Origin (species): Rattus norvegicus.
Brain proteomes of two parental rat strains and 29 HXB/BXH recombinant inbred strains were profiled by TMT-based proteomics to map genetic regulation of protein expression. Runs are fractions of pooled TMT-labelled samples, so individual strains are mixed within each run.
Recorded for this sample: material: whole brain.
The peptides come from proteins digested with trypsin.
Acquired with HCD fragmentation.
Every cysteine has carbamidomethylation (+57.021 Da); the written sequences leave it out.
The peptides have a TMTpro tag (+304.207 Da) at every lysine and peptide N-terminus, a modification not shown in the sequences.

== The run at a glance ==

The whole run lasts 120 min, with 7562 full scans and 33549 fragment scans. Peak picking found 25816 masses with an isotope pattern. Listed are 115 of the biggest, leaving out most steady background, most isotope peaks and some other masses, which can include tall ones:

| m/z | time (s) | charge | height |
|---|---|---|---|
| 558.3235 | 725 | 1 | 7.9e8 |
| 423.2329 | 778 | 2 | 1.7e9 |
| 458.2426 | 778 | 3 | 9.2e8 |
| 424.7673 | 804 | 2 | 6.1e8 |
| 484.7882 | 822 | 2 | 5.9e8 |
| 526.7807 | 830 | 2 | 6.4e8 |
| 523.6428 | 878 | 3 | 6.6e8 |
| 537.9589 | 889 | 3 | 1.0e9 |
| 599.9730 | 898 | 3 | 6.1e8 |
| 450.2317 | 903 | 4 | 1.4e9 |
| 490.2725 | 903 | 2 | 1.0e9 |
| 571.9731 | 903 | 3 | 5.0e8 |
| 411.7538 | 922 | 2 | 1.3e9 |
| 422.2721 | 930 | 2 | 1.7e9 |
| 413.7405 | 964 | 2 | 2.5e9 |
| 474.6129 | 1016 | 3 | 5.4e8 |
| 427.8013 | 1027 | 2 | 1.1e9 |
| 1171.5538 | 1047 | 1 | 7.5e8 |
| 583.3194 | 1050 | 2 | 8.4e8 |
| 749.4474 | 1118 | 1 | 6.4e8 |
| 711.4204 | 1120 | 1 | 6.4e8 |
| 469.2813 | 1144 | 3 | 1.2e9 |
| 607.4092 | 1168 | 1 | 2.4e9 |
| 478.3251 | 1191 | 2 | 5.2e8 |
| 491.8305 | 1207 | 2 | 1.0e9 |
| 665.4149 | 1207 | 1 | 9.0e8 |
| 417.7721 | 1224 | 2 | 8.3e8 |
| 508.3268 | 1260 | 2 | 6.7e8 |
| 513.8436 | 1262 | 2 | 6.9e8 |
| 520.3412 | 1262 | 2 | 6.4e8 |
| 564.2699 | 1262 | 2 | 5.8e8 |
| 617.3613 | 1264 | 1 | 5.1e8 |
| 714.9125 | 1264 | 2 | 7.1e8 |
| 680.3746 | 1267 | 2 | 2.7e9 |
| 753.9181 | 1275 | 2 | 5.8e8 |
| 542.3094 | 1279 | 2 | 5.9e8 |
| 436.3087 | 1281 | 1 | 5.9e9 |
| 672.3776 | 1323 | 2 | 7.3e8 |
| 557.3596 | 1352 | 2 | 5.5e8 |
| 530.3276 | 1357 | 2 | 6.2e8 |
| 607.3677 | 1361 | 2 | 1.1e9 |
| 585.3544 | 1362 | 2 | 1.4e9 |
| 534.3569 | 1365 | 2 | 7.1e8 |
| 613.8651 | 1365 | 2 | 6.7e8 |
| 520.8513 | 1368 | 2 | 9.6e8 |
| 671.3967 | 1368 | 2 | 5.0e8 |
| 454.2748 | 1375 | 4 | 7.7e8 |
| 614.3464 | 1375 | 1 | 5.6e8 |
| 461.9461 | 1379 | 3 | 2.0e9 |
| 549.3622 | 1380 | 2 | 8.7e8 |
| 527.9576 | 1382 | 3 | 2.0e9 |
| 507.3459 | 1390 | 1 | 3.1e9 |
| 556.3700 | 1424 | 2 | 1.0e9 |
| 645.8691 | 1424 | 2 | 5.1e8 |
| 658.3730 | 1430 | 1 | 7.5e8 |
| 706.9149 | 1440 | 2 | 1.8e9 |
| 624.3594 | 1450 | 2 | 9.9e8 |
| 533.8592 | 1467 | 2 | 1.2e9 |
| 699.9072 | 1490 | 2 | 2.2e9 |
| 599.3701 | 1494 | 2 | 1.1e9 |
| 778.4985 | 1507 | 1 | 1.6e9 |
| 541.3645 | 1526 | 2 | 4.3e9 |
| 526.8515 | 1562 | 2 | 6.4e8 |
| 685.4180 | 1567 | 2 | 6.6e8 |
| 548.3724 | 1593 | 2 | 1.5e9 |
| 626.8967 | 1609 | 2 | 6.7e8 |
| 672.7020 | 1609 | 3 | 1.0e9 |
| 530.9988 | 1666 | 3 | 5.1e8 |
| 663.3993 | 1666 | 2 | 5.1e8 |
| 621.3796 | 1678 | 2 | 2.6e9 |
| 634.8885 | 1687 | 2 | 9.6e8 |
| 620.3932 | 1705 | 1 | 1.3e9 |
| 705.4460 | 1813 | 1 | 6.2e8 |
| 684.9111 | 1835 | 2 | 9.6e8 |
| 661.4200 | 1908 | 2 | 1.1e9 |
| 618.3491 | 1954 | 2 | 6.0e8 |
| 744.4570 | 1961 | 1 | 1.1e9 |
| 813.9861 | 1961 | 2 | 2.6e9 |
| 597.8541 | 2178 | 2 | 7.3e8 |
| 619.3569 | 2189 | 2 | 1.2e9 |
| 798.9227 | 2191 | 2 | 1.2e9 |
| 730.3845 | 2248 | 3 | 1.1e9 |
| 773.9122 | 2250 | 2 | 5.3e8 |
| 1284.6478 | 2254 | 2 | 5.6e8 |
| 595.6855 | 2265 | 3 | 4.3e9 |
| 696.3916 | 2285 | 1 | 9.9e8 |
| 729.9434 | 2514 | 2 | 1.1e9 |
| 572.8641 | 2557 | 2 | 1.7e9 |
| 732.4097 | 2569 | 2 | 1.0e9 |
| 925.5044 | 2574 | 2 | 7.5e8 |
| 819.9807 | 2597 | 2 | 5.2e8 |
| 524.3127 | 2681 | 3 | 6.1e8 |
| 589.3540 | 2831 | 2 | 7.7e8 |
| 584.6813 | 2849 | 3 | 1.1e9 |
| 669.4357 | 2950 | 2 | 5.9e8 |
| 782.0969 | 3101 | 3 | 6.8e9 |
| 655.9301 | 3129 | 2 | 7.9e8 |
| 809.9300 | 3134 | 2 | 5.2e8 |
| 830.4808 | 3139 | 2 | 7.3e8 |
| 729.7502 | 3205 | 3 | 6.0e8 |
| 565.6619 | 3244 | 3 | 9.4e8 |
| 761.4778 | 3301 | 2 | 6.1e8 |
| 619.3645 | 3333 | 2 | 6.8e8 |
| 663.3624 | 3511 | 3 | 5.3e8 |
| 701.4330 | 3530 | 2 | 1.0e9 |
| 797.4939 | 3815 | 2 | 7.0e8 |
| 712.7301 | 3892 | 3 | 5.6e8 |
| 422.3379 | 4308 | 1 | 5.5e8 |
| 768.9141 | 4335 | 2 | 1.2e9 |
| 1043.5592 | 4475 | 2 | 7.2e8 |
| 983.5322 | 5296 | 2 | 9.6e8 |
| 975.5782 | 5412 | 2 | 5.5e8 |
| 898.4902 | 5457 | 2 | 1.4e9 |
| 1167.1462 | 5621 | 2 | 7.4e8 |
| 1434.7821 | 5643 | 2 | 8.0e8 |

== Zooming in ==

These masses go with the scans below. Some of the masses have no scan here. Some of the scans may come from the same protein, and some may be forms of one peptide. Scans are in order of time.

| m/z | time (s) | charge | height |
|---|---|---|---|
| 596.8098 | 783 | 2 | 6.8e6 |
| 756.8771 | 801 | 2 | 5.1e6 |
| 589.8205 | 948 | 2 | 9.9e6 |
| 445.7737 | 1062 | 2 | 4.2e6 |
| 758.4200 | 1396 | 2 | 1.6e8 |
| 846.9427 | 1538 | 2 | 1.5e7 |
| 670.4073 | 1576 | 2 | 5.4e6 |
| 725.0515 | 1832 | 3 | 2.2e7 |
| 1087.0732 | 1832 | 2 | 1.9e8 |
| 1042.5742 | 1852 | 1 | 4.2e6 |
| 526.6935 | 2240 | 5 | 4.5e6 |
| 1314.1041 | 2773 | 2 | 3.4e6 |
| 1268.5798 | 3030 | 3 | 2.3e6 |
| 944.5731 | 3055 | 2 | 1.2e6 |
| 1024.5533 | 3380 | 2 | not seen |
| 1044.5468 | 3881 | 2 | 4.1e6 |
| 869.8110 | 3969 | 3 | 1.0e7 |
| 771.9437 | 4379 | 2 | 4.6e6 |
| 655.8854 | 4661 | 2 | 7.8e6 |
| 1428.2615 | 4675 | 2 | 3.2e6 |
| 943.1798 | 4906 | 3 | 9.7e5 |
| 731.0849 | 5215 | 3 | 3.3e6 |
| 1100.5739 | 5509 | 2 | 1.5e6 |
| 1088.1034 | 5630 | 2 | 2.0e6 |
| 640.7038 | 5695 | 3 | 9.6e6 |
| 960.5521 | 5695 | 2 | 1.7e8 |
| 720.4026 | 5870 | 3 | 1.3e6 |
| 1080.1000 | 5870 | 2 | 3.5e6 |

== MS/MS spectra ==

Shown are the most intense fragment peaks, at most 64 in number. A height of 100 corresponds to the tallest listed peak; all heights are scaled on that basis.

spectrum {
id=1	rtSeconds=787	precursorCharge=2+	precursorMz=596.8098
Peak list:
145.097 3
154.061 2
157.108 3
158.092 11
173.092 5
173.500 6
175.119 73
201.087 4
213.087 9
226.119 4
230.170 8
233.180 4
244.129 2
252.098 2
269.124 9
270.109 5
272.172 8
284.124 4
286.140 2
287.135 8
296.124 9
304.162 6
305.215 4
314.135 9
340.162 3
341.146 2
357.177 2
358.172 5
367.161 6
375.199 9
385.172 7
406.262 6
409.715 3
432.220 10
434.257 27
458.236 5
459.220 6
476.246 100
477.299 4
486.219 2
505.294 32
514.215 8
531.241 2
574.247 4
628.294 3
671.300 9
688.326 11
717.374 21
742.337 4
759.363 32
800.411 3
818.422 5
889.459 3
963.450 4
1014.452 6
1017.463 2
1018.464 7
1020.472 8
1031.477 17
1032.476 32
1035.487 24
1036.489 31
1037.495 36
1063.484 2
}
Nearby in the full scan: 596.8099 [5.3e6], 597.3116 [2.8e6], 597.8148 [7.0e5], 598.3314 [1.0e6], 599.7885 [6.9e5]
Top hit: EAPDTAER
Assignment confidence: 99%
Other contenders: none
Assignments: 145.097 is internal TA-CO, 157.108 is y1-H2O, 158.092 is y1-NH3, 173.092 is internal TA, 175.119 is y1, 201.087 is internal AE, 213.087 is internal PD, 284.124 is internal APD, 287.135 is y2-NH3, 296.124 is internal PDT-H2O, 304.162 is y2, 305.215 is cleaved tag, 314.135 is internal PDT, 358.172 is y3-NH3, 375.199 is y3, 385.172 is internal APDT, 406.262 is a1, 434.257 is b1, 458.236 is y4-H2O, 459.220 is y4-NH3, 476.246 is y4, 477.299 is a2, 505.294 is b2, 514.215 is internal PDTAE, 574.247 is y5-NH3, 671.300 is y6-NH3, 688.326 is y6, 717.374 is b4, 742.337 is y7-NH3, 759.363 is y7, 800.411 is b5-H2O, 818.422 is b5, 889.459 is b6

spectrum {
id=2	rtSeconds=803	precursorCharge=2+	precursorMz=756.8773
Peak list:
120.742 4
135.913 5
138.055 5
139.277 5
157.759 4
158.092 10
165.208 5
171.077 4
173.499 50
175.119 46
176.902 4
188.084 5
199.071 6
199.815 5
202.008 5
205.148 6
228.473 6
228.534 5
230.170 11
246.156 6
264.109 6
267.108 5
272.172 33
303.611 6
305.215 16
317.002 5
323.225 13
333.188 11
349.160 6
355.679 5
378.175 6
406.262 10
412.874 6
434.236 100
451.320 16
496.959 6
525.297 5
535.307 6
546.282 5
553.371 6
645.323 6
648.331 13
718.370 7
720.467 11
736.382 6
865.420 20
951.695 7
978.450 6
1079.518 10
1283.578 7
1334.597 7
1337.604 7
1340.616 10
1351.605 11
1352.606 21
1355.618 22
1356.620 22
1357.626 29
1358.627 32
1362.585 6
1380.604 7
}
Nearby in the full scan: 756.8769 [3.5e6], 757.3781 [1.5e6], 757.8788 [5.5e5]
Top hit: TENSEVDTSAR
Assignment confidence: 99%
Other contenders: none
Assignments: 158.092 is y1-NH3, 175.119 is y1, 246.156 is y2, 305.215 is cleaved tag, 333.188 is y3, 406.262 is b1, 434.236 is y4, 535.307 is b2, 648.331 is y6, 718.370 is b4-H2O, 736.382 is b4, 865.420 is b5, 978.450 is y9, 1079.518 is b7

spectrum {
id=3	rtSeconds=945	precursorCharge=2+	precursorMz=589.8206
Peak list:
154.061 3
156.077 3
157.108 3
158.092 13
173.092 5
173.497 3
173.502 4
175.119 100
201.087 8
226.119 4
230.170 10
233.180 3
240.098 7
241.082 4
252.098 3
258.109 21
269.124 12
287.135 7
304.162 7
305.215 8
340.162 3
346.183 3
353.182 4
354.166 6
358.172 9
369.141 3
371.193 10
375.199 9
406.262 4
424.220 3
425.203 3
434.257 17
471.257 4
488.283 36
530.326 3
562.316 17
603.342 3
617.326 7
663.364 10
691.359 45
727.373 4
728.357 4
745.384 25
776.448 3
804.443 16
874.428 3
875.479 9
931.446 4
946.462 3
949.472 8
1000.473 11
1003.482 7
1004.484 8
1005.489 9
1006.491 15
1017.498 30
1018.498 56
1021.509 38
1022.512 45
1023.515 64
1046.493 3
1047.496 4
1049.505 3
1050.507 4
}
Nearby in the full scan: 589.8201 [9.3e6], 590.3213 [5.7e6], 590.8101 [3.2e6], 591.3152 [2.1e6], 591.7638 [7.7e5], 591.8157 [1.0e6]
Top hit: EQELAER
Assignment confidence: 99%
Other contenders: none
Assignments: 157.108 is y1-H2O, 158.092 is y1-NH3, 173.092 is internal AE-CO, 175.119 is y1, 201.087 is internal AE, 240.098 is internal QE-H2O, 258.109 is internal QE, 287.135 is y2-NH3, 304.162 is y2, 305.215 is cleaved tag, 353.182 is internal QEL-H2O, 358.172 is y3-NH3, 371.193 is internal QEL, 375.199 is y3, 406.262 is a1, 434.257 is b1, 471.257 is y4-NH3, 488.283 is y4, 562.316 is b2, 617.326 is y5, 663.364 is a3, 691.359 is b3, 727.373 is y6-H2O, 728.357 is y6-NH3, 745.384 is y6, 776.448 is a4, 804.443 is b4, 875.479 is b5

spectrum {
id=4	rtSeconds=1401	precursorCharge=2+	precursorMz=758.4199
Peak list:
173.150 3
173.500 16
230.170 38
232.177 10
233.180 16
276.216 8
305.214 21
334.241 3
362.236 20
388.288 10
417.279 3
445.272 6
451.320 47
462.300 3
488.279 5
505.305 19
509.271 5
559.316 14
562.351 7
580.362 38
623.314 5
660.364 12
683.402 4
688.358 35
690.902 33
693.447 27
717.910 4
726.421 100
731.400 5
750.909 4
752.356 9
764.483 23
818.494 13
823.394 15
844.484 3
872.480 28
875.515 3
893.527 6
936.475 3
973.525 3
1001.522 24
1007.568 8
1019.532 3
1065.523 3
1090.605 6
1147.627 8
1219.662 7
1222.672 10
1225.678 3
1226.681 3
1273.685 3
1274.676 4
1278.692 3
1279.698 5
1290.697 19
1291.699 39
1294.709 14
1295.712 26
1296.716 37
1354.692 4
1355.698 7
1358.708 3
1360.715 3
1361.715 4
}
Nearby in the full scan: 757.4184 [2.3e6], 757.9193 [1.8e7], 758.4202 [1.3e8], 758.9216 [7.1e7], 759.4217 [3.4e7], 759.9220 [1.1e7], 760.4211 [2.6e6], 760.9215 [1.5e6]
Top hit: GM(ox)NEALEK
Assignment confidence: 99%
Other contenders: none
Assignments: 305.214 is cleaved tag, 334.241 is a1, 362.236 is b1, 445.272 is b2-CH4SO, 451.320 is y1, 509.271 is b2, 559.316 is b3-CH4SO, 562.351 is y2-H2O, 580.362 is y2, 623.314 is b3, 688.358 is b4-CH4SO, 693.447 is y3, 726.421 is prec-CH4SO^2, 752.356 is b4, 764.483 is y4, 823.394 is b5, 872.480 is b6-CH4SO, 875.515 is y5-H2O, 893.527 is y5, 936.475 is b6, 1001.522 is b7-CH4SO, 1007.568 is y6, 1065.523 is b7, 1090.605 is y7-CH4SO

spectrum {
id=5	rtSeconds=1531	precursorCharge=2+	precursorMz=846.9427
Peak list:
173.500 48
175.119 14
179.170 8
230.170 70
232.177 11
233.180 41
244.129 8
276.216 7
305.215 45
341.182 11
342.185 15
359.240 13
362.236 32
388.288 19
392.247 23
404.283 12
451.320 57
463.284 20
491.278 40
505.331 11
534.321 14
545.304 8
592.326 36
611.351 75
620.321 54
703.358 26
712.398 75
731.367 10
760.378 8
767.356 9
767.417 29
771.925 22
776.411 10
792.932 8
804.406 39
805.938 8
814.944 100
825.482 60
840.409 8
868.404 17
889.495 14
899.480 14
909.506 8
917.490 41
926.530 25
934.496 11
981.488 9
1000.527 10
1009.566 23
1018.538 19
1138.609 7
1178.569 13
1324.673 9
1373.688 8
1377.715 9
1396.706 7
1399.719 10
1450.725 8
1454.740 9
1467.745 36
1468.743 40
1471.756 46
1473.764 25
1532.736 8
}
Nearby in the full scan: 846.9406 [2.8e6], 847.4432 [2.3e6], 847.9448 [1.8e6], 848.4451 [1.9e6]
Top hit: GEEM(ox)TLTCK
Assignment confidence: 99%
Other contenders: none
Assignments: 305.215 is cleaved tag, 362.236 is b1, 451.320 is y1, 463.284 is a2, 491.278 is b2, 592.326 is a3, 611.351 is y2, 620.321 is b3, 703.358 is b4-CH4SO, 712.398 is y3, 767.356 is b4, 804.406 is b5-CH4SO, 814.944 is prec-CH4SO^2, 825.482 is y4, 840.409 is a5, 868.404 is b5, 909.506 is y5-NH3, 917.490 is b6-CH4SO, 926.530 is y5, 981.488 is b6, 1009.566 is y6-CH4SO, 1018.538 is b7-CH4SO, 1138.609 is y7-CH4SO, 1178.569 is b8-CH4SO

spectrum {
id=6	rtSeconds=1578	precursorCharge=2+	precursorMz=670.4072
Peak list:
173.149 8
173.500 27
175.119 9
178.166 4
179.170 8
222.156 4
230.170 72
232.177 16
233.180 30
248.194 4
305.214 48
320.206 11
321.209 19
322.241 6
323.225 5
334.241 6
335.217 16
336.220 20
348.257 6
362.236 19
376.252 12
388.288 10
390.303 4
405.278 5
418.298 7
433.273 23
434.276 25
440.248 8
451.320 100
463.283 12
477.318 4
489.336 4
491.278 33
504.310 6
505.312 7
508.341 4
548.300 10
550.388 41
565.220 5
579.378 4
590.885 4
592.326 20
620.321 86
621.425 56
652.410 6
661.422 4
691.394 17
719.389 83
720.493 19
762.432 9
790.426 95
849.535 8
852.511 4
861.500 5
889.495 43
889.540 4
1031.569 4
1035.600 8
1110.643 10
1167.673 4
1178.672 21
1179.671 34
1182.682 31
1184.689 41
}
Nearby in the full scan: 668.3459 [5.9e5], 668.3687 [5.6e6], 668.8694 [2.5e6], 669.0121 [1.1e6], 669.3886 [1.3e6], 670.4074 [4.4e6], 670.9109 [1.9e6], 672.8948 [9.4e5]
Top hit: GEEVAVK
Assignment confidence: 98%
Other contenders: none
Assignments: 305.214 is cleaved tag, 334.241 is a1, 362.236 is b1, 451.320 is y1, 463.283 is a2, 491.278 is b2, 550.388 is y2, 592.326 is a3, 620.321 is b3, 621.425 is y3, 691.394 is a4, 719.389 is b4, 720.493 is y4, 762.432 is a5, 790.426 is b5, 849.535 is y5, 861.500 is a6, 889.495 is b6

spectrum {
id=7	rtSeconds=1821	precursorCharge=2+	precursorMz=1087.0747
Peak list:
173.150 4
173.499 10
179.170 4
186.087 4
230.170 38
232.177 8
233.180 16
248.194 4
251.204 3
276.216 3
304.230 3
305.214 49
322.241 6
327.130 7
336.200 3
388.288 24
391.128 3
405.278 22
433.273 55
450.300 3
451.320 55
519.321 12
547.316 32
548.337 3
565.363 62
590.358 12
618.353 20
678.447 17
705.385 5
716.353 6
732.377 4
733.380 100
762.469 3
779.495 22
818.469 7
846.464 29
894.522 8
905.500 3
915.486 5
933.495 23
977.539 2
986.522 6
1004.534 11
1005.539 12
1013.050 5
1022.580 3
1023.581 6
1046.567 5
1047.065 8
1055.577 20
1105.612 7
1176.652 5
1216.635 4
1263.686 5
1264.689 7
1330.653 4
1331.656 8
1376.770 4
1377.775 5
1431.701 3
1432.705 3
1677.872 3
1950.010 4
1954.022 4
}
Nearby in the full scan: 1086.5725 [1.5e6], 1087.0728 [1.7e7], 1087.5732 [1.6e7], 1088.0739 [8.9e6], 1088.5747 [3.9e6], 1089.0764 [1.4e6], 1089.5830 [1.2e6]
Top hit: QNADISAM(ox)QDTINK
Assignment confidence: 99%
Other contenders: none
Assignments: 186.087 is internal NA, 305.214 is cleaved tag, 391.128 is internal M(ox)QD, 405.278 is a1, 433.273 is b1, 451.320 is y1, 519.321 is a2, 547.316 is b2, 548.337 is y2-NH3, 565.363 is y2, 590.358 is a3, 618.353 is b3, 678.447 is y3, 705.385 is a4, 716.353 is b4-NH3, 733.380 is b4, 762.469 is y4-NH3, 779.495 is y4, 818.469 is a5, 846.464 is b5, 894.522 is y5, 905.500 is a6, 915.486 is b6-H2O, 933.495 is b6, 986.522 is b7-H2O, 1004.534 is b7, 1005.539 is b7 M+1, 1022.580 is y6, 1105.612 is y7-CH4SO, 1176.652 is y8-CH4SO, 1263.686 is y9-CH4SO, 1264.689 is y9-CH4SO M+1, 1330.653 is b10-CH4SO, 1376.770 is y10-CH4SO, 1377.775 is y10-CH4SO M+1, 1431.701 is b11-CH4SO, 1432.705 is b11-CH4SO M+1

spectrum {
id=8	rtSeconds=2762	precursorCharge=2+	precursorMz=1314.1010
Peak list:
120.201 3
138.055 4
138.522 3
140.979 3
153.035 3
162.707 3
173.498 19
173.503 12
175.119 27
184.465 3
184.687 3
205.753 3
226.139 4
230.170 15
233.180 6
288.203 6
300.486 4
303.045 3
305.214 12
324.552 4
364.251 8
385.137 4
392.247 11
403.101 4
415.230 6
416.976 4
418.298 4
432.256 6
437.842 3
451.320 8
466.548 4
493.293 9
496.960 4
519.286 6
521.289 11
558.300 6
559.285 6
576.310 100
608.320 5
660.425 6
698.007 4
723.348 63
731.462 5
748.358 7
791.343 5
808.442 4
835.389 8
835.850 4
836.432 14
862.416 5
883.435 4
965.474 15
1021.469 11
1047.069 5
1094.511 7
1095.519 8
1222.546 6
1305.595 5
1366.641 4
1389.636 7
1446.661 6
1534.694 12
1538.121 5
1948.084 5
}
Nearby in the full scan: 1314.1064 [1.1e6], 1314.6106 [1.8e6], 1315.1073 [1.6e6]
Top hit: SESDLEESGPAAEWSGDGSGSLR
Assignment confidence: 99%
Other contenders: none
Assignments: 175.119 is y1, 288.203 is y2, 305.214 is cleaved tag, 364.251 is a1, 392.247 is b1, 415.230 is y4-NH3, 432.256 is y4, 493.293 is a2, 519.286 is y5, 521.289 is b2, 558.300 is y6-H2O, 559.285 is y6-NH3, 576.310 is y6, 608.320 is b3, 723.348 is b4, 748.358 is y8, 808.442 is a5, 835.389 is y9, 836.432 is b5, 965.474 is b6, 1021.469 is y10, 1094.511 is b7, 1095.519 is b7 M+1, 1305.595 is prec-NH3^2, 1389.636 is y14, 1446.661 is y15

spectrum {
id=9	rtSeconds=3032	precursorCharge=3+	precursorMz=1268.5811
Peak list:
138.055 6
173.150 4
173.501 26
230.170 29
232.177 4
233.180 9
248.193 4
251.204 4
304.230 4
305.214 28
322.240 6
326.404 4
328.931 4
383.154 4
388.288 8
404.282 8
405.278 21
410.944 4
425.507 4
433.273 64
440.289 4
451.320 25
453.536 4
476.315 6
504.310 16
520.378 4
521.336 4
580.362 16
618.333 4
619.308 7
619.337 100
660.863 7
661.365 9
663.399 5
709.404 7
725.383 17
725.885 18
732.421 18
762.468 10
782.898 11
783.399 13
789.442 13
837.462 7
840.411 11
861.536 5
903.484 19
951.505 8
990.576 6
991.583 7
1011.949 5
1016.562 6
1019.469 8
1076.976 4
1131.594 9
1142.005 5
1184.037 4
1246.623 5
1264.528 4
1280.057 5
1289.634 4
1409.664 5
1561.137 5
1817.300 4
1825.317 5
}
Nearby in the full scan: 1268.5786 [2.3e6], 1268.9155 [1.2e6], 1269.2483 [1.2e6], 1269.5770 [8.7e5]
Top hit: QADIGNLDDFEEDNEDDDENRVNQEEK
Assignment confidence: 99%
Other contenders: none
Assignments: 305.214 is cleaved tag, 405.278 is a1, 433.273 is b1, 451.320 is y1, 476.315 is a2, 504.310 is b2, 580.362 is y2, 619.337 is b3, 660.863 is y8^2, 661.365 is y8^2 M+1, 709.404 is y3, 725.383 is y9^2, 725.885 is y9^2 M+1, 732.421 is b4, 782.898 is y10^2, 783.399 is y10^2 M+1, 789.442 is b5, 837.462 is y4, 840.411 is y11^2, 903.484 is b6, 951.505 is y5, 1016.562 is b7, 1019.469 is y14^2, 1076.976 is y15^2, 1131.594 is b8, 1246.623 is b9

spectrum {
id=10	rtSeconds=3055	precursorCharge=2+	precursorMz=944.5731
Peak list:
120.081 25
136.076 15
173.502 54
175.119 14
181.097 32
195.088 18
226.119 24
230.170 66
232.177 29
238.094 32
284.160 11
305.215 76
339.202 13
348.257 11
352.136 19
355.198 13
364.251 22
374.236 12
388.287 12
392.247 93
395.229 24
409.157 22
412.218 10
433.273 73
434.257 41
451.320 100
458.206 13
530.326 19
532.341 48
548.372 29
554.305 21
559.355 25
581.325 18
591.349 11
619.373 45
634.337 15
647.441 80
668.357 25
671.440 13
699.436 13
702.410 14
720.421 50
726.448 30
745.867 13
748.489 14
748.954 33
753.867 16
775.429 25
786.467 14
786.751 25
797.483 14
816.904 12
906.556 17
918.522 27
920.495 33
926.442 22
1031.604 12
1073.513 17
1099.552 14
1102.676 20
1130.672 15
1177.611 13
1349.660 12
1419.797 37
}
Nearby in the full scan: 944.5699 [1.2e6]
Top hit: SPPLSPVGTTPVK
Assignment confidence: 90%
Other contenders: none
Assignments: 284.160 is internal SPV, 305.215 is cleaved tag, 355.198 is internal PVGT, 364.251 is a1, 392.247 is b1, 395.229 is internal PPLS, 451.320 is y1, 591.349 is internal PPLSPV, 647.441 is y3, 671.440 is a4, 699.436 is b4, 748.489 is y4, 748.954 is y12^2, 786.467 is b5, 906.556 is y6, 1102.676 is y8

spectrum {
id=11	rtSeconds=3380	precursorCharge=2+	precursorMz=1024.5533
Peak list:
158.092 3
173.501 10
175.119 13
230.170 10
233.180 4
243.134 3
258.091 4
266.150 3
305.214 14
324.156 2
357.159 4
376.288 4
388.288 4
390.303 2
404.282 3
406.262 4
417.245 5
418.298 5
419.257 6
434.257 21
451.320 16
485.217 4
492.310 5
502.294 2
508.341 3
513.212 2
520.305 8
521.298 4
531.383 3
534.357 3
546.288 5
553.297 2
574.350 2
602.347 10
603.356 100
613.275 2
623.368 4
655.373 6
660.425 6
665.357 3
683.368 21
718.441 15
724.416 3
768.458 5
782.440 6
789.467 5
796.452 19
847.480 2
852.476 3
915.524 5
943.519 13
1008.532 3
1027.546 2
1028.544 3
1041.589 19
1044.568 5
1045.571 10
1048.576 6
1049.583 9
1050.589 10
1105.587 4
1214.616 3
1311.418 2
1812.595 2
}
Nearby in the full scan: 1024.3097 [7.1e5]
Top hit: NTYIFPPEPSM(ox)K
Assignment confidence: 99%
Other contenders: none
Assignments: 305.214 is cleaved tag, 324.156 is internal PPE, 419.257 is b1, 451.320 is y1, 492.310 is a2, 502.294 is b2-H2O, 520.305 is b2, 521.298 is y7-CH4SO^2, 534.357 is y2-CH4SO, 553.297 is y7^2, 655.373 is a3, 665.357 is b3-H2O, 683.368 is b3, 718.441 is y4-CH4SO, 768.458 is a4, 782.440 is y4, 796.452 is b4, 847.480 is y5-CH4SO, 915.524 is a5, 943.519 is b5, 1008.532 is y6, 1041.589 is y7-CH4SO, 1105.587 is y7

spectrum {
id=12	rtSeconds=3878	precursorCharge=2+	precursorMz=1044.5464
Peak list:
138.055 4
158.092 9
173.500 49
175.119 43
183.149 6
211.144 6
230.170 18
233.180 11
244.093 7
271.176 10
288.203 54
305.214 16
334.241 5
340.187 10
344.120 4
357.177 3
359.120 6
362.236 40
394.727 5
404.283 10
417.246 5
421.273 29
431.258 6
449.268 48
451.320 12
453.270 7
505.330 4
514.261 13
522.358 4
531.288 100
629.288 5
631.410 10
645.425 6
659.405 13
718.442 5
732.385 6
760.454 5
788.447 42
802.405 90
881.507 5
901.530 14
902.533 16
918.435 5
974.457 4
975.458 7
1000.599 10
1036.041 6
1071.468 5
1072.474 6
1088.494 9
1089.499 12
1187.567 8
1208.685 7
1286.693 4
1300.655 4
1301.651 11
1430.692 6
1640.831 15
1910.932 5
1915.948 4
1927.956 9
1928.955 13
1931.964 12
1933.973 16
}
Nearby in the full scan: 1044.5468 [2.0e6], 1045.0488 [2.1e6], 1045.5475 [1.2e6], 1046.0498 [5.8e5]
Top hit: GSPLELVNGDGVDNEIR
Assignment confidence: 99%
Other contenders: none
Assignments: 158.092 is y1-NH3, 175.119 is y1, 183.149 is internal PL-CO, 211.144 is internal PL, 244.093 is internal NE, 271.176 is y2-NH3, 288.203 is y2, 305.214 is cleaved tag, 334.241 is a1, 340.187 is internal PLE, 344.120 is internal NGDG, 357.177 is internal NEI, 359.120 is internal DNE, 362.236 is b1, 417.246 is y3, 421.273 is a2, 431.258 is b2-H2O, 449.268 is b2, 453.270 is internal PLEL, 514.261 is y4-NH3, 531.288 is y4, 629.288 is y5-NH3, 631.410 is a4, 659.405 is b4, 760.454 is a5, 788.447 is b5, 802.405 is y7, 901.530 is b6, 974.457 is y9, 1000.599 is b7, 1036.041 is prec-NH3^2, 1071.468 is y10-NH3, 1072.474 is y10-NH3 M+1, 1088.494 is y10, 1089.499 is y10 M+1, 1187.567 is y11, 1286.693 is b10, 1300.655 is y12

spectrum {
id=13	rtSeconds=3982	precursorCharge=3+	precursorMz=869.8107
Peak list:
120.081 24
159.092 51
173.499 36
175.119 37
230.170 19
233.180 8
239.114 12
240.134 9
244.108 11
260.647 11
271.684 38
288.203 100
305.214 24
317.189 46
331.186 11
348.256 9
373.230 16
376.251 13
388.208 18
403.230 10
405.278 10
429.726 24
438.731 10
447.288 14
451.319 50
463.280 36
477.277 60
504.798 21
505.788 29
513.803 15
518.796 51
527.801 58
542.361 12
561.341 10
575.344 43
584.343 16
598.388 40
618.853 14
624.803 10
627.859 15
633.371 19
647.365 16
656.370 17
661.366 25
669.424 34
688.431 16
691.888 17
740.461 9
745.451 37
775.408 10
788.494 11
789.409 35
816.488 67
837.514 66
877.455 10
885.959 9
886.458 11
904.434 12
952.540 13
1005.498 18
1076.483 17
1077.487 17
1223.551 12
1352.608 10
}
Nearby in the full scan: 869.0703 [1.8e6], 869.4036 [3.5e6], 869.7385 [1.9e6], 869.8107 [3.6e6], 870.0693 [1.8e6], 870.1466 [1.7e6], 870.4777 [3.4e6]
Top hit: AAQIGAHTLSGACLDPAAFK
Assignment confidence: 99%
Other contenders: none
Assignments: 120.081 is Imm-F, 239.114 is internal HT, 240.134 is internal PAA, 305.214 is cleaved tag, 348.256 is a1, 376.251 is b1, 447.288 is b2, 451.319 is y1, 477.277 is b7^2, 518.796 is b8-H2O^2, 527.801 is b8^2, 575.344 is b3, 584.343 is b9^2, 598.388 is y2, 618.853 is b10-H2O^2, 627.859 is b10^2, 647.365 is b11-H2O^2, 656.370 is b11^2, 669.424 is y3, 688.431 is b4, 691.888 is b12^2, 740.461 is y4, 745.451 is b5, 788.494 is a6, 816.488 is b6, 837.514 is y5, 885.959 is b15^2, 886.458 is b15^2 M+1, 952.540 is y6

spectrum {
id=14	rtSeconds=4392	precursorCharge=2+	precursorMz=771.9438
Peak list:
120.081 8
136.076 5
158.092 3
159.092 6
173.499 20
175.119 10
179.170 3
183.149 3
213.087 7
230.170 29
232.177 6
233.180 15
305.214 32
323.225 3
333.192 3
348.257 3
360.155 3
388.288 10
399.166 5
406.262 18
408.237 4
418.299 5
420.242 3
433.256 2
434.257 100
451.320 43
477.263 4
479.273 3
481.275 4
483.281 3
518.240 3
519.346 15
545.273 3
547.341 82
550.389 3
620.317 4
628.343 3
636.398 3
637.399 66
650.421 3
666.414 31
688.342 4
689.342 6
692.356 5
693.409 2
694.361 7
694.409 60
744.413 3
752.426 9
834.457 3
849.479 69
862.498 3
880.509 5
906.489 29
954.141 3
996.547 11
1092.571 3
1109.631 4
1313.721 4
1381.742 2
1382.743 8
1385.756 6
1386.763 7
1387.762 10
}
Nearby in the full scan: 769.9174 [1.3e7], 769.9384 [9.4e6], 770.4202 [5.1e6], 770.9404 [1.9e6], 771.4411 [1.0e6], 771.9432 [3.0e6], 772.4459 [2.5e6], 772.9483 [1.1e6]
Top hit: ELFPDWK
Assignment confidence: 99%
Other contenders: none
Assignments: 120.081 is Imm-F, 159.092 is Imm-W, 213.087 is internal PD, 305.214 is cleaved tag, 360.155 is internal FPD, 399.166 is internal PDW, 406.262 is a1, 434.257 is b1, 451.320 is y1, 519.346 is a2, 547.341 is b2, 637.399 is y2, 666.414 is a3, 694.409 is b3, 752.426 is y3, 849.479 is y4, 906.489 is b5, 996.547 is y5, 1092.571 is b6, 1109.631 is y6

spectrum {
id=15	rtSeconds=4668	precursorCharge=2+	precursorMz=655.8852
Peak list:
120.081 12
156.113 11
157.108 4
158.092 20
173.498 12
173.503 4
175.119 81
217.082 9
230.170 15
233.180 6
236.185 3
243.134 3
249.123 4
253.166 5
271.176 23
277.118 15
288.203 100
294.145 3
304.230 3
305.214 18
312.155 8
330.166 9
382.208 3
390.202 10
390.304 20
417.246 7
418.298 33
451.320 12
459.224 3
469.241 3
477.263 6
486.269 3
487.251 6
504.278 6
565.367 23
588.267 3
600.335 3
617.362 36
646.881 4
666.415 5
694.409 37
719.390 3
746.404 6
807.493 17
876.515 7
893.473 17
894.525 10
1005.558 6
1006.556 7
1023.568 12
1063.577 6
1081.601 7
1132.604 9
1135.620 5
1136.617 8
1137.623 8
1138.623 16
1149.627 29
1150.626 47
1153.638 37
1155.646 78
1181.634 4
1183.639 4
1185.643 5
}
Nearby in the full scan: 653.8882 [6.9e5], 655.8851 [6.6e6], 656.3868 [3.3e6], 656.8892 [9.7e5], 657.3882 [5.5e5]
Top hit: LFELSELR
Assignment confidence: 99%
Other contenders: none
Assignments: 120.081 is Imm-F, 157.108 is y1-H2O, 158.092 is y1-NH3, 175.119 is y1, 217.082 is internal SE, 243.134 is internal EL, 249.123 is internal FE-CO, 271.176 is y2-NH3, 277.118 is internal FE, 288.203 is y2, 305.214 is cleaved tag, 312.155 is internal ELS-H2O, 330.166 is internal ELS, 390.202 is internal FEL, 390.304 is a1, 417.246 is y3, 418.298 is b1, 486.269 is y4-H2O, 487.251 is y4-NH3, 504.278 is y4, 565.367 is b2, 600.335 is y5-NH3, 617.362 is y5, 646.881 is prec-H2O^2, 666.415 is a3, 694.409 is b3, 746.404 is y6, 807.493 is b4, 876.515 is b5-H2O, 893.473 is y7, 894.525 is b5, 1005.558 is b6-H2O, 1006.556 is b6-H2O M+1, 1023.568 is b6

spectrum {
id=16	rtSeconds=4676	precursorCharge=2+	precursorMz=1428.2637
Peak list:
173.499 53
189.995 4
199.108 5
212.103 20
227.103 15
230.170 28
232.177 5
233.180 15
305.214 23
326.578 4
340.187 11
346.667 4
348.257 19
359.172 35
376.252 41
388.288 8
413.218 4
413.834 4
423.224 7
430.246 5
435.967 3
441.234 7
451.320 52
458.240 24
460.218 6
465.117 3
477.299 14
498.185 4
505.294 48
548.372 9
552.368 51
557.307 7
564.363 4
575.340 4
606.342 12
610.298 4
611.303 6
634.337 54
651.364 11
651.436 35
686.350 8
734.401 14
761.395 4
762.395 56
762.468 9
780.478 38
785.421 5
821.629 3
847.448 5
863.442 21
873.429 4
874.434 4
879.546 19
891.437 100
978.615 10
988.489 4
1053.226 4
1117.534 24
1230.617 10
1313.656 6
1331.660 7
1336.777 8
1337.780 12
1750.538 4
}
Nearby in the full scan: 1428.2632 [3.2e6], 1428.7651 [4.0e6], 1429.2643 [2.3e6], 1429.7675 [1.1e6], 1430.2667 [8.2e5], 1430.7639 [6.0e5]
Top hit: AEEQEPELTSTPNFVVEVTK
Assignment confidence: 99%
Other contenders: none
Assignments: 199.108 is internal TP, 212.103 is internal PN, 227.103 is internal EP, 305.214 is cleaved tag, 340.187 is internal PEL, 348.257 is a1, 359.172 is internal PNF, 376.252 is b1, 441.234 is internal PELT, 451.320 is y1, 458.240 is internal PNFV, 460.218 is internal TPNF, 477.299 is a2, 505.294 is b2, 552.368 is y2, 557.307 is internal PNFVV, 606.342 is a3, 634.337 is b3, 651.436 is y3, 686.350 is internal PNFVVE, 734.401 is a4, 762.395 is b4, 762.468 is y4-H2O, 780.478 is y4, 863.442 is a5, 873.429 is b5-H2O, 874.434 is b5-H2O M+1, 879.546 is y5, 891.437 is b5, 978.615 is y6, 988.489 is b6, 1117.534 is b7, 1230.617 is b8, 1313.656 is b9-H2O, 1331.660 is b9, 1336.777 is y9, 1337.780 is y9 M+1

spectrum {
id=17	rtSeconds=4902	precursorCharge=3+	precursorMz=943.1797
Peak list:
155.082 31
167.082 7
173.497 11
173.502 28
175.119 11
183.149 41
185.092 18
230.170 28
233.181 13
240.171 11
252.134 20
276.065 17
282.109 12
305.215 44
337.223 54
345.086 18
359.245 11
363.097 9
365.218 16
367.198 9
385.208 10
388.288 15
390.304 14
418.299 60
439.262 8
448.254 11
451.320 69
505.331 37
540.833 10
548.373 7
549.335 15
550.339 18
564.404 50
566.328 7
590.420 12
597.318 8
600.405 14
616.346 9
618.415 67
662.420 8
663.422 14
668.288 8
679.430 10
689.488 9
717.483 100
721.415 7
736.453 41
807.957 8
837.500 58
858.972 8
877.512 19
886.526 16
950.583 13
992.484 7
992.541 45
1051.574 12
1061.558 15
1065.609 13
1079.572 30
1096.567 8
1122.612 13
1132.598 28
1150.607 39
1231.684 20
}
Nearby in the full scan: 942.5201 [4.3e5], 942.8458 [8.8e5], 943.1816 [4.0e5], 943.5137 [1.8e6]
Top hit: LSLVCDSAPGPITM(ox)DLTGDLK
Assignment confidence: 90%
Other contenders: none
Assignments: 155.082 is internal PG, 252.134 is internal PGP, 276.065 is internal CD, 305.215 is cleaved tag, 345.086 is internal CDS-H2O, 363.097 is internal CDS, 365.218 is internal PGPI, 390.304 is a1, 418.299 is b1, 451.320 is y1, 505.331 is b2, 564.404 is y2, 590.420 is a3, 600.405 is b3-H2O, 618.415 is b3, 679.430 is y3, 689.488 is a4, 717.483 is b4, 736.453 is y4, 837.500 is y5, 877.512 is b5, 950.583 is y6, 992.541 is b6, 1051.574 is a7, 1061.558 is b7-H2O, 1065.609 is y7, 1079.572 is b7, 1122.612 is a8, 1132.598 is b8-H2O, 1150.607 is b8

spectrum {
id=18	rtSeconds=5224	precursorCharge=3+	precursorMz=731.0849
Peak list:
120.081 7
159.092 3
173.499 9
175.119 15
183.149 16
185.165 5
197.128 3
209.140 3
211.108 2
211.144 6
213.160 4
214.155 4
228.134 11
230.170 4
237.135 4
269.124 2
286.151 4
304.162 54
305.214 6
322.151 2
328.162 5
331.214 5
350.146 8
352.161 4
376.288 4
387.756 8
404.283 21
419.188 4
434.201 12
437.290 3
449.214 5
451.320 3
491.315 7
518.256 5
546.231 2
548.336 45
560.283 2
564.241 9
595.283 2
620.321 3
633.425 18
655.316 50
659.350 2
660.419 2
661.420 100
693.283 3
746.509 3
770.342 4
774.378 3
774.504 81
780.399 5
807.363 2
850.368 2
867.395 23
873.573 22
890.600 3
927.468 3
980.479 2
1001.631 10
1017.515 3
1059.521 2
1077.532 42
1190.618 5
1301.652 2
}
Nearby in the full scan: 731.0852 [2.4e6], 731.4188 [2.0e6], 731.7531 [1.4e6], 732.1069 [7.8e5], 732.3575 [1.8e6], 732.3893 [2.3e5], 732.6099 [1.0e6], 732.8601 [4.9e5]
Top hit: VSGILVQLPLPDHVDER
Assignment confidence: 99%
Other contenders: none
Assignments: 175.119 is y1, 183.149 is internal LP-CO, 185.165 is internal LV-CO, 209.140 is internal HV-CO, 211.144 is internal LP, 213.160 is internal LV, 228.134 is internal VQ, 237.135 is internal HV, 286.151 is y2-H2O, 304.162 is y2, 305.214 is cleaved tag, 328.162 is y5^2, 350.146 is internal PDH, 352.161 is internal DHV, 376.288 is a1, 404.283 is b1, 419.188 is y3, 434.201 is y7^2, 449.214 is internal PDHV, 491.315 is b2, 518.256 is y4, 548.336 is b3, 560.283 is internal PLPDH, 564.241 is internal PDHVD, 633.425 is a4, 655.316 is y5, 659.350 is internal PLPDHV, 661.420 is b4, 693.283 is internal PDHVDE, 746.509 is a5, 770.342 is y6, 774.504 is b5, 850.368 is y7-NH3, 867.395 is y7, 873.573 is b6, 980.479 is y8, 1001.631 is b7, 1059.521 is y9-H2O, 1077.532 is y9, 1190.618 is y10, 1301.652 is y11-NH3

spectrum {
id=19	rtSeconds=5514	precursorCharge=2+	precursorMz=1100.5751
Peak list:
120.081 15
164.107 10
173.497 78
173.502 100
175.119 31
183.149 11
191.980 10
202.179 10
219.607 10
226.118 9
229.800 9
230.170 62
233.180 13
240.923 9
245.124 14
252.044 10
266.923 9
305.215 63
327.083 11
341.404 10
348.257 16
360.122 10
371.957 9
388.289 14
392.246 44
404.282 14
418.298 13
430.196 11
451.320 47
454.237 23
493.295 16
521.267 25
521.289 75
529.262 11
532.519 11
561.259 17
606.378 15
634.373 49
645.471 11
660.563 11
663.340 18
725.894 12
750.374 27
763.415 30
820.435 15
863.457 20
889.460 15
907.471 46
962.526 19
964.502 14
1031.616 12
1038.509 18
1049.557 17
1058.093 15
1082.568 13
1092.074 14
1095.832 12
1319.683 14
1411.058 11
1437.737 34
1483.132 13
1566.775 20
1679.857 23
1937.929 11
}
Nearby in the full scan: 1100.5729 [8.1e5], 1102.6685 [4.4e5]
Top hit: SELEGSMLSVLSAASTASR
Assignment confidence: 99%
Other contenders: none
Assignments: 175.119 is y1, 245.124 is y2-NH3, 305.215 is cleaved tag, 392.246 is b1, 493.295 is a2, 521.267 is y5, 521.289 is b2, 606.378 is a3, 634.373 is b3, 663.340 is y7, 750.374 is y8, 763.415 is b4, 820.435 is b5, 863.457 is y9, 889.460 is b6-H2O, 907.471 is b6, 962.526 is y10, 1038.509 is b7, 1049.557 is y11, 1319.683 is b10-H2O, 1437.737 is y15, 1566.775 is y16

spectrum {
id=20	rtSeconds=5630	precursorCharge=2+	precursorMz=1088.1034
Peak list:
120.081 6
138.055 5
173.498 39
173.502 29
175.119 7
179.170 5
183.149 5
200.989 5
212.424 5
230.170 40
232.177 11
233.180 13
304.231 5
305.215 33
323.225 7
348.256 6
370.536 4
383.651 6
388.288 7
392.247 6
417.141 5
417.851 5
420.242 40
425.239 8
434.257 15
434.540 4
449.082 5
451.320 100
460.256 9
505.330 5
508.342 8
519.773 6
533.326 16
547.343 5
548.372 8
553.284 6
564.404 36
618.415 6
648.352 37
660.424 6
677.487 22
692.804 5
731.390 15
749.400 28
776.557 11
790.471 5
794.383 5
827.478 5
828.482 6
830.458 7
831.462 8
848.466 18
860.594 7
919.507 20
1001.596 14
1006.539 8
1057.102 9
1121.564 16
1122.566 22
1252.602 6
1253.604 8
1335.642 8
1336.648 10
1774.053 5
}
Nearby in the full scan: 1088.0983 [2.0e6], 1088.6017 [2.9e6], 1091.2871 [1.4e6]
Top hit: DLDTVASDMM(ox)VLLK
Assignment confidence: 85%
Other contenders: DLDTVASDM(ox)MVLLK [5%]
Positional isomers that this scan does not fully resolve.
Assignments under the best match: 305.215 is cleaved tag, 392.247 is a1, 420.242 is b1, 451.320 is y1, 505.330 is a2, 533.326 is b2, 564.404 is y2, 648.352 is b3, 677.487 is y3, 731.390 is b4-H2O, 749.400 is b4, 776.557 is y4, 830.458 is b5-H2O, 831.462 is b5-H2O M+1, 848.466 is b5, 919.507 is b6, 1006.539 is b7, 1121.564 is b8, 1122.566 is b8 M+1, 1252.602 is b9, 1253.604 is b9 M+1, 1335.642 is b10-CH4SO, 1336.648 is b10-CH4SO M+1

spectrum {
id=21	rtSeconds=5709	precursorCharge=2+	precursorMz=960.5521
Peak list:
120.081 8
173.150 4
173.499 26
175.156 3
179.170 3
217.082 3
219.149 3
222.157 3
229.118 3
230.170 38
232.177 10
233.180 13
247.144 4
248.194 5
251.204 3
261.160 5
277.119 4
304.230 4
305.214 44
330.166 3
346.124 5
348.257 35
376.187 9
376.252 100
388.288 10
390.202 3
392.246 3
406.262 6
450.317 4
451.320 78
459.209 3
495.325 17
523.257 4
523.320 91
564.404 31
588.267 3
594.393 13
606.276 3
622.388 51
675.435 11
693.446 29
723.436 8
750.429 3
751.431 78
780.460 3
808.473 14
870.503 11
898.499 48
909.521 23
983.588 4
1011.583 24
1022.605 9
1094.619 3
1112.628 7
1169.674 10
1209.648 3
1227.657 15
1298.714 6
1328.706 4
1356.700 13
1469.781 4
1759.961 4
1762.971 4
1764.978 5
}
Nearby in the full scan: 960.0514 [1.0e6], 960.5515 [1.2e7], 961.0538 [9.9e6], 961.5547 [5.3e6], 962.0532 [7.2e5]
Top hit: AFVEFLTDEIK
Assignment confidence: 99%
Other contenders: none
Assignments: 120.081 is Imm-F, 217.082 is internal TD, 219.149 is internal FV-CO, 229.118 is internal VE, 247.144 is internal FV, 261.160 is internal FL, 277.119 is internal EF, 305.214 is cleaved tag, 330.166 is internal LTD, 346.124 is internal TDE, 348.257 is a1, 376.187 is internal FVE, 376.252 is b1, 390.202 is internal EFL, 451.320 is y1, 459.209 is internal LTDE, 495.325 is a2, 523.257 is internal FVEF, 523.320 is b2, 564.404 is y2, 594.393 is a3, 622.388 is b3, 675.435 is y3-H2O, 693.446 is y3, 723.436 is a4, 751.431 is b4, 808.473 is y4, 870.503 is a5, 898.499 is b5, 909.521 is y5, 983.588 is a6, 1011.583 is b6, 1022.605 is y6, 1094.619 is b7-H2O, 1112.628 is b7, 1169.674 is y7, 1209.648 is b8-H2O, 1227.657 is b8, 1298.714 is y8, 1328.706 is a9, 1356.700 is b9, 1469.781 is b10

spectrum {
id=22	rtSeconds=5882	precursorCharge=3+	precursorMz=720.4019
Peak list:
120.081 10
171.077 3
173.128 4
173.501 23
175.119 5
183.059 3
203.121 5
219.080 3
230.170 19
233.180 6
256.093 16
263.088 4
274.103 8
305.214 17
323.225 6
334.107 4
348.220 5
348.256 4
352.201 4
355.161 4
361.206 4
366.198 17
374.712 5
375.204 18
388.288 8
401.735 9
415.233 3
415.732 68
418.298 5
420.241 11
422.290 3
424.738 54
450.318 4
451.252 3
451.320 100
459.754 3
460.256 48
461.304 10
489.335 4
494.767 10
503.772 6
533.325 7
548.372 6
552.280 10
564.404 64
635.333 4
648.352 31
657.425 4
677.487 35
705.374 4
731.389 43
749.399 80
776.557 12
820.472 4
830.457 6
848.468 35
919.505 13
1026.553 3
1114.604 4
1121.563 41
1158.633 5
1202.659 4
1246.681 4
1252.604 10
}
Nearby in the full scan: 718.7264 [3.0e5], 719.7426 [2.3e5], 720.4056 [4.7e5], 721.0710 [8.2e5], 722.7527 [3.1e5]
Compared with scan 20, this peptide measures about 16.01 Da lighter. The peaks in common include scan 20's b5, b6, b8, b9, y1, y2, y3 and y4.
Top hit: DLDTVASDMMVLLK
Assignment confidence: 99%
Other contenders: none
Assignments: 256.093 is internal ASD-H2O, 263.088 is internal MM, 274.103 is internal ASD, 305.214 is cleaved tag, 334.107 is internal SDM, 420.241 is b1, 451.320 is y1, 533.325 is b2, 564.404 is y2, 648.352 is b3, 677.487 is y3, 731.389 is b4-H2O, 749.399 is b4, 776.557 is y4, 820.472 is a5, 830.457 is b5-H2O, 848.468 is b5, 919.505 is b6, 1121.563 is b8, 1252.604 is b9

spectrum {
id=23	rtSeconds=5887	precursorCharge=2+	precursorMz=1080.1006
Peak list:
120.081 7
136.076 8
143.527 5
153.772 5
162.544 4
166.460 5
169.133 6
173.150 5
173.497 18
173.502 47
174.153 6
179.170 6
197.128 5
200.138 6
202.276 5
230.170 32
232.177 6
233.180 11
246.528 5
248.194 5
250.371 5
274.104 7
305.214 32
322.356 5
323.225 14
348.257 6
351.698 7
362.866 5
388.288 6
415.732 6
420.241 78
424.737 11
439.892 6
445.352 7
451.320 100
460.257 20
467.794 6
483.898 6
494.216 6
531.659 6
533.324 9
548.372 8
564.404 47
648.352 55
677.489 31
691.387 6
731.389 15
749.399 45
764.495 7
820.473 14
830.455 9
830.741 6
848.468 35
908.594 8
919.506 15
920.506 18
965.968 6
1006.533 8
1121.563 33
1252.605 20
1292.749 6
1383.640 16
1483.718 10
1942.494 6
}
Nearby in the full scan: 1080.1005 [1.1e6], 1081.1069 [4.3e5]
Same neutral mass as scan 22, at another charge and at about the same time. The peaks in common include that scan's b4, b5, b6, b8, b9, y1, y2 and y3.
Top hit: DLDTVASDMMVLLK
Assignment confidence: 99%
Other contenders: none
Assignments: 274.104 is internal ASD, 305.214 is cleaved tag, 420.241 is b1, 451.320 is y1, 533.324 is b2, 564.404 is y2, 648.352 is b3, 677.489 is y3, 731.389 is b4-H2O, 749.399 is b4, 820.473 is a5, 830.455 is b5-H2O, 848.468 is b5, 919.506 is b6, 1006.533 is b7, 1121.563 is b8, 1252.605 is b9, 1383.640 is b10

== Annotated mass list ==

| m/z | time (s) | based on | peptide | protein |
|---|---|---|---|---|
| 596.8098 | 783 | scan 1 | EAPDTAER | Homer3 |
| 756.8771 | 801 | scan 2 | TENSEVDTSAR | Bod1l1 |
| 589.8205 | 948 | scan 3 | EQELAER | Map3k10 |
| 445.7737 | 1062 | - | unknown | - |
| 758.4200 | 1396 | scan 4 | GM(ox)NEALEK | Nefl |
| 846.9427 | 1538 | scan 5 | GEEM(ox)TLTCK | Ncam2 |
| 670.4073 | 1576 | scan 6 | GEEVAVK | Map3k10 (or a close relative) |
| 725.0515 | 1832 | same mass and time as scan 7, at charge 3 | QNADISAM(ox)QDTINK | Nefl |
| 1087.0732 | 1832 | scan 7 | QNADISAM(ox)QDTINK | Nefl |
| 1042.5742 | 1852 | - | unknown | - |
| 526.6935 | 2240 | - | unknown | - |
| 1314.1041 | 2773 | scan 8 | SESDLEESGPAAEWSGDGSGSLR | Klc2 |
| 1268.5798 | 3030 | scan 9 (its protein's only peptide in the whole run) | QADIGNLDDFEEDNEDDDENRVNQEEK | Ehbp1 (rests on one peptide) |
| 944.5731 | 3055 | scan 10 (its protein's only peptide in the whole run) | SPPLSPVGTTPVK | Ashwin (Q5RJT0) (rests on one peptide) |
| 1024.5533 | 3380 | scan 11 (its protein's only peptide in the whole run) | NTYIFPPEPSM(ox)K | Mmut (rests on one peptide) |
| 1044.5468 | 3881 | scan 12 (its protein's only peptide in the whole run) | GSPLELVNGDGVDNEIR | Pi4kb (rests on one peptide) |
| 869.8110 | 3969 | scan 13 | AAQIGAHTLSGACLDPAAFK | Etfdh |
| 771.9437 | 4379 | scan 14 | ELFPDWK | Etfdh |
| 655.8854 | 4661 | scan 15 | LFELSELR | Homer3 |
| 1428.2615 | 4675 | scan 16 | AEEQEPELTSTPNFVVEVTK | C1qbp |
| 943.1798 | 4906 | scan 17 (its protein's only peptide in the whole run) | LSLVCDSAPGPITM(ox)DLTGDLK | Arhgdib (rests on one peptide) |
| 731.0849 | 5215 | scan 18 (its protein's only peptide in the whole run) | VSGILVQLPLPDHVDER | Mthfd2l (rests on one peptide) |
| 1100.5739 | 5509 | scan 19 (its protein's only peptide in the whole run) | SELEGSMLSVLSAASTASR | Adaptor related protein complex 5 subunit zeta 1 (A0ABK0LWU2) (rests on one peptide) |
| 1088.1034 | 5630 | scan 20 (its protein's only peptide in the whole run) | DLDTVASDMM(ox)VLLK (site uncertain) | Scpep1 (rests on one peptide) |
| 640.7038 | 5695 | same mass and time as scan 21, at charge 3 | AFVEFLTDEIK | C1qbp |
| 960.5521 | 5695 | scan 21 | AFVEFLTDEIK | C1qbp |
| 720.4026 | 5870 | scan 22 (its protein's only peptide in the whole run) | DLDTVASDMMVLLK | Scpep1 (rests on one peptide) |
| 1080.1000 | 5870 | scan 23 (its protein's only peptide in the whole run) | DLDTVASDMMVLLK | Scpep1 (rests on one peptide) |

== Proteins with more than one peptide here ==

- Scans 1 and 15: 2 peptides of Homer protein homolog 3 (Homer3, Q9Z2X5). These scans cover residues 280-287 and 340-347 of its 358 residues.
- Scans 3 and 6: 2 peptides of Mitogen-activated protein kinase kinase kinase 10 (Map3k10, D3ZG83). These scans cover residues 119-125 and 423-429 of its 940 residues. 1 of the peptides could also come from a close relative.
- Scans 4 and 7: 2 peptides of Neurofilament light polypeptide (Nefl, P19527). These scans cover residues 325-332 and 341-354 of its 542 residues.
- Scans 13 and 14: 2 peptides of Electron transfer flavoprotein-ubiquinone oxidoreductase, mitochondrial (Etfdh, Q6UPE1). These scans cover residues 105-131 of its 616 residues.
- Scans 16 and 21: 2 peptides of Complement component 1 Q subcomponent-binding protein, mitochondrial (C1qbp, O35796). These scans cover residues 79-89 and 153-172 of its 279 residues.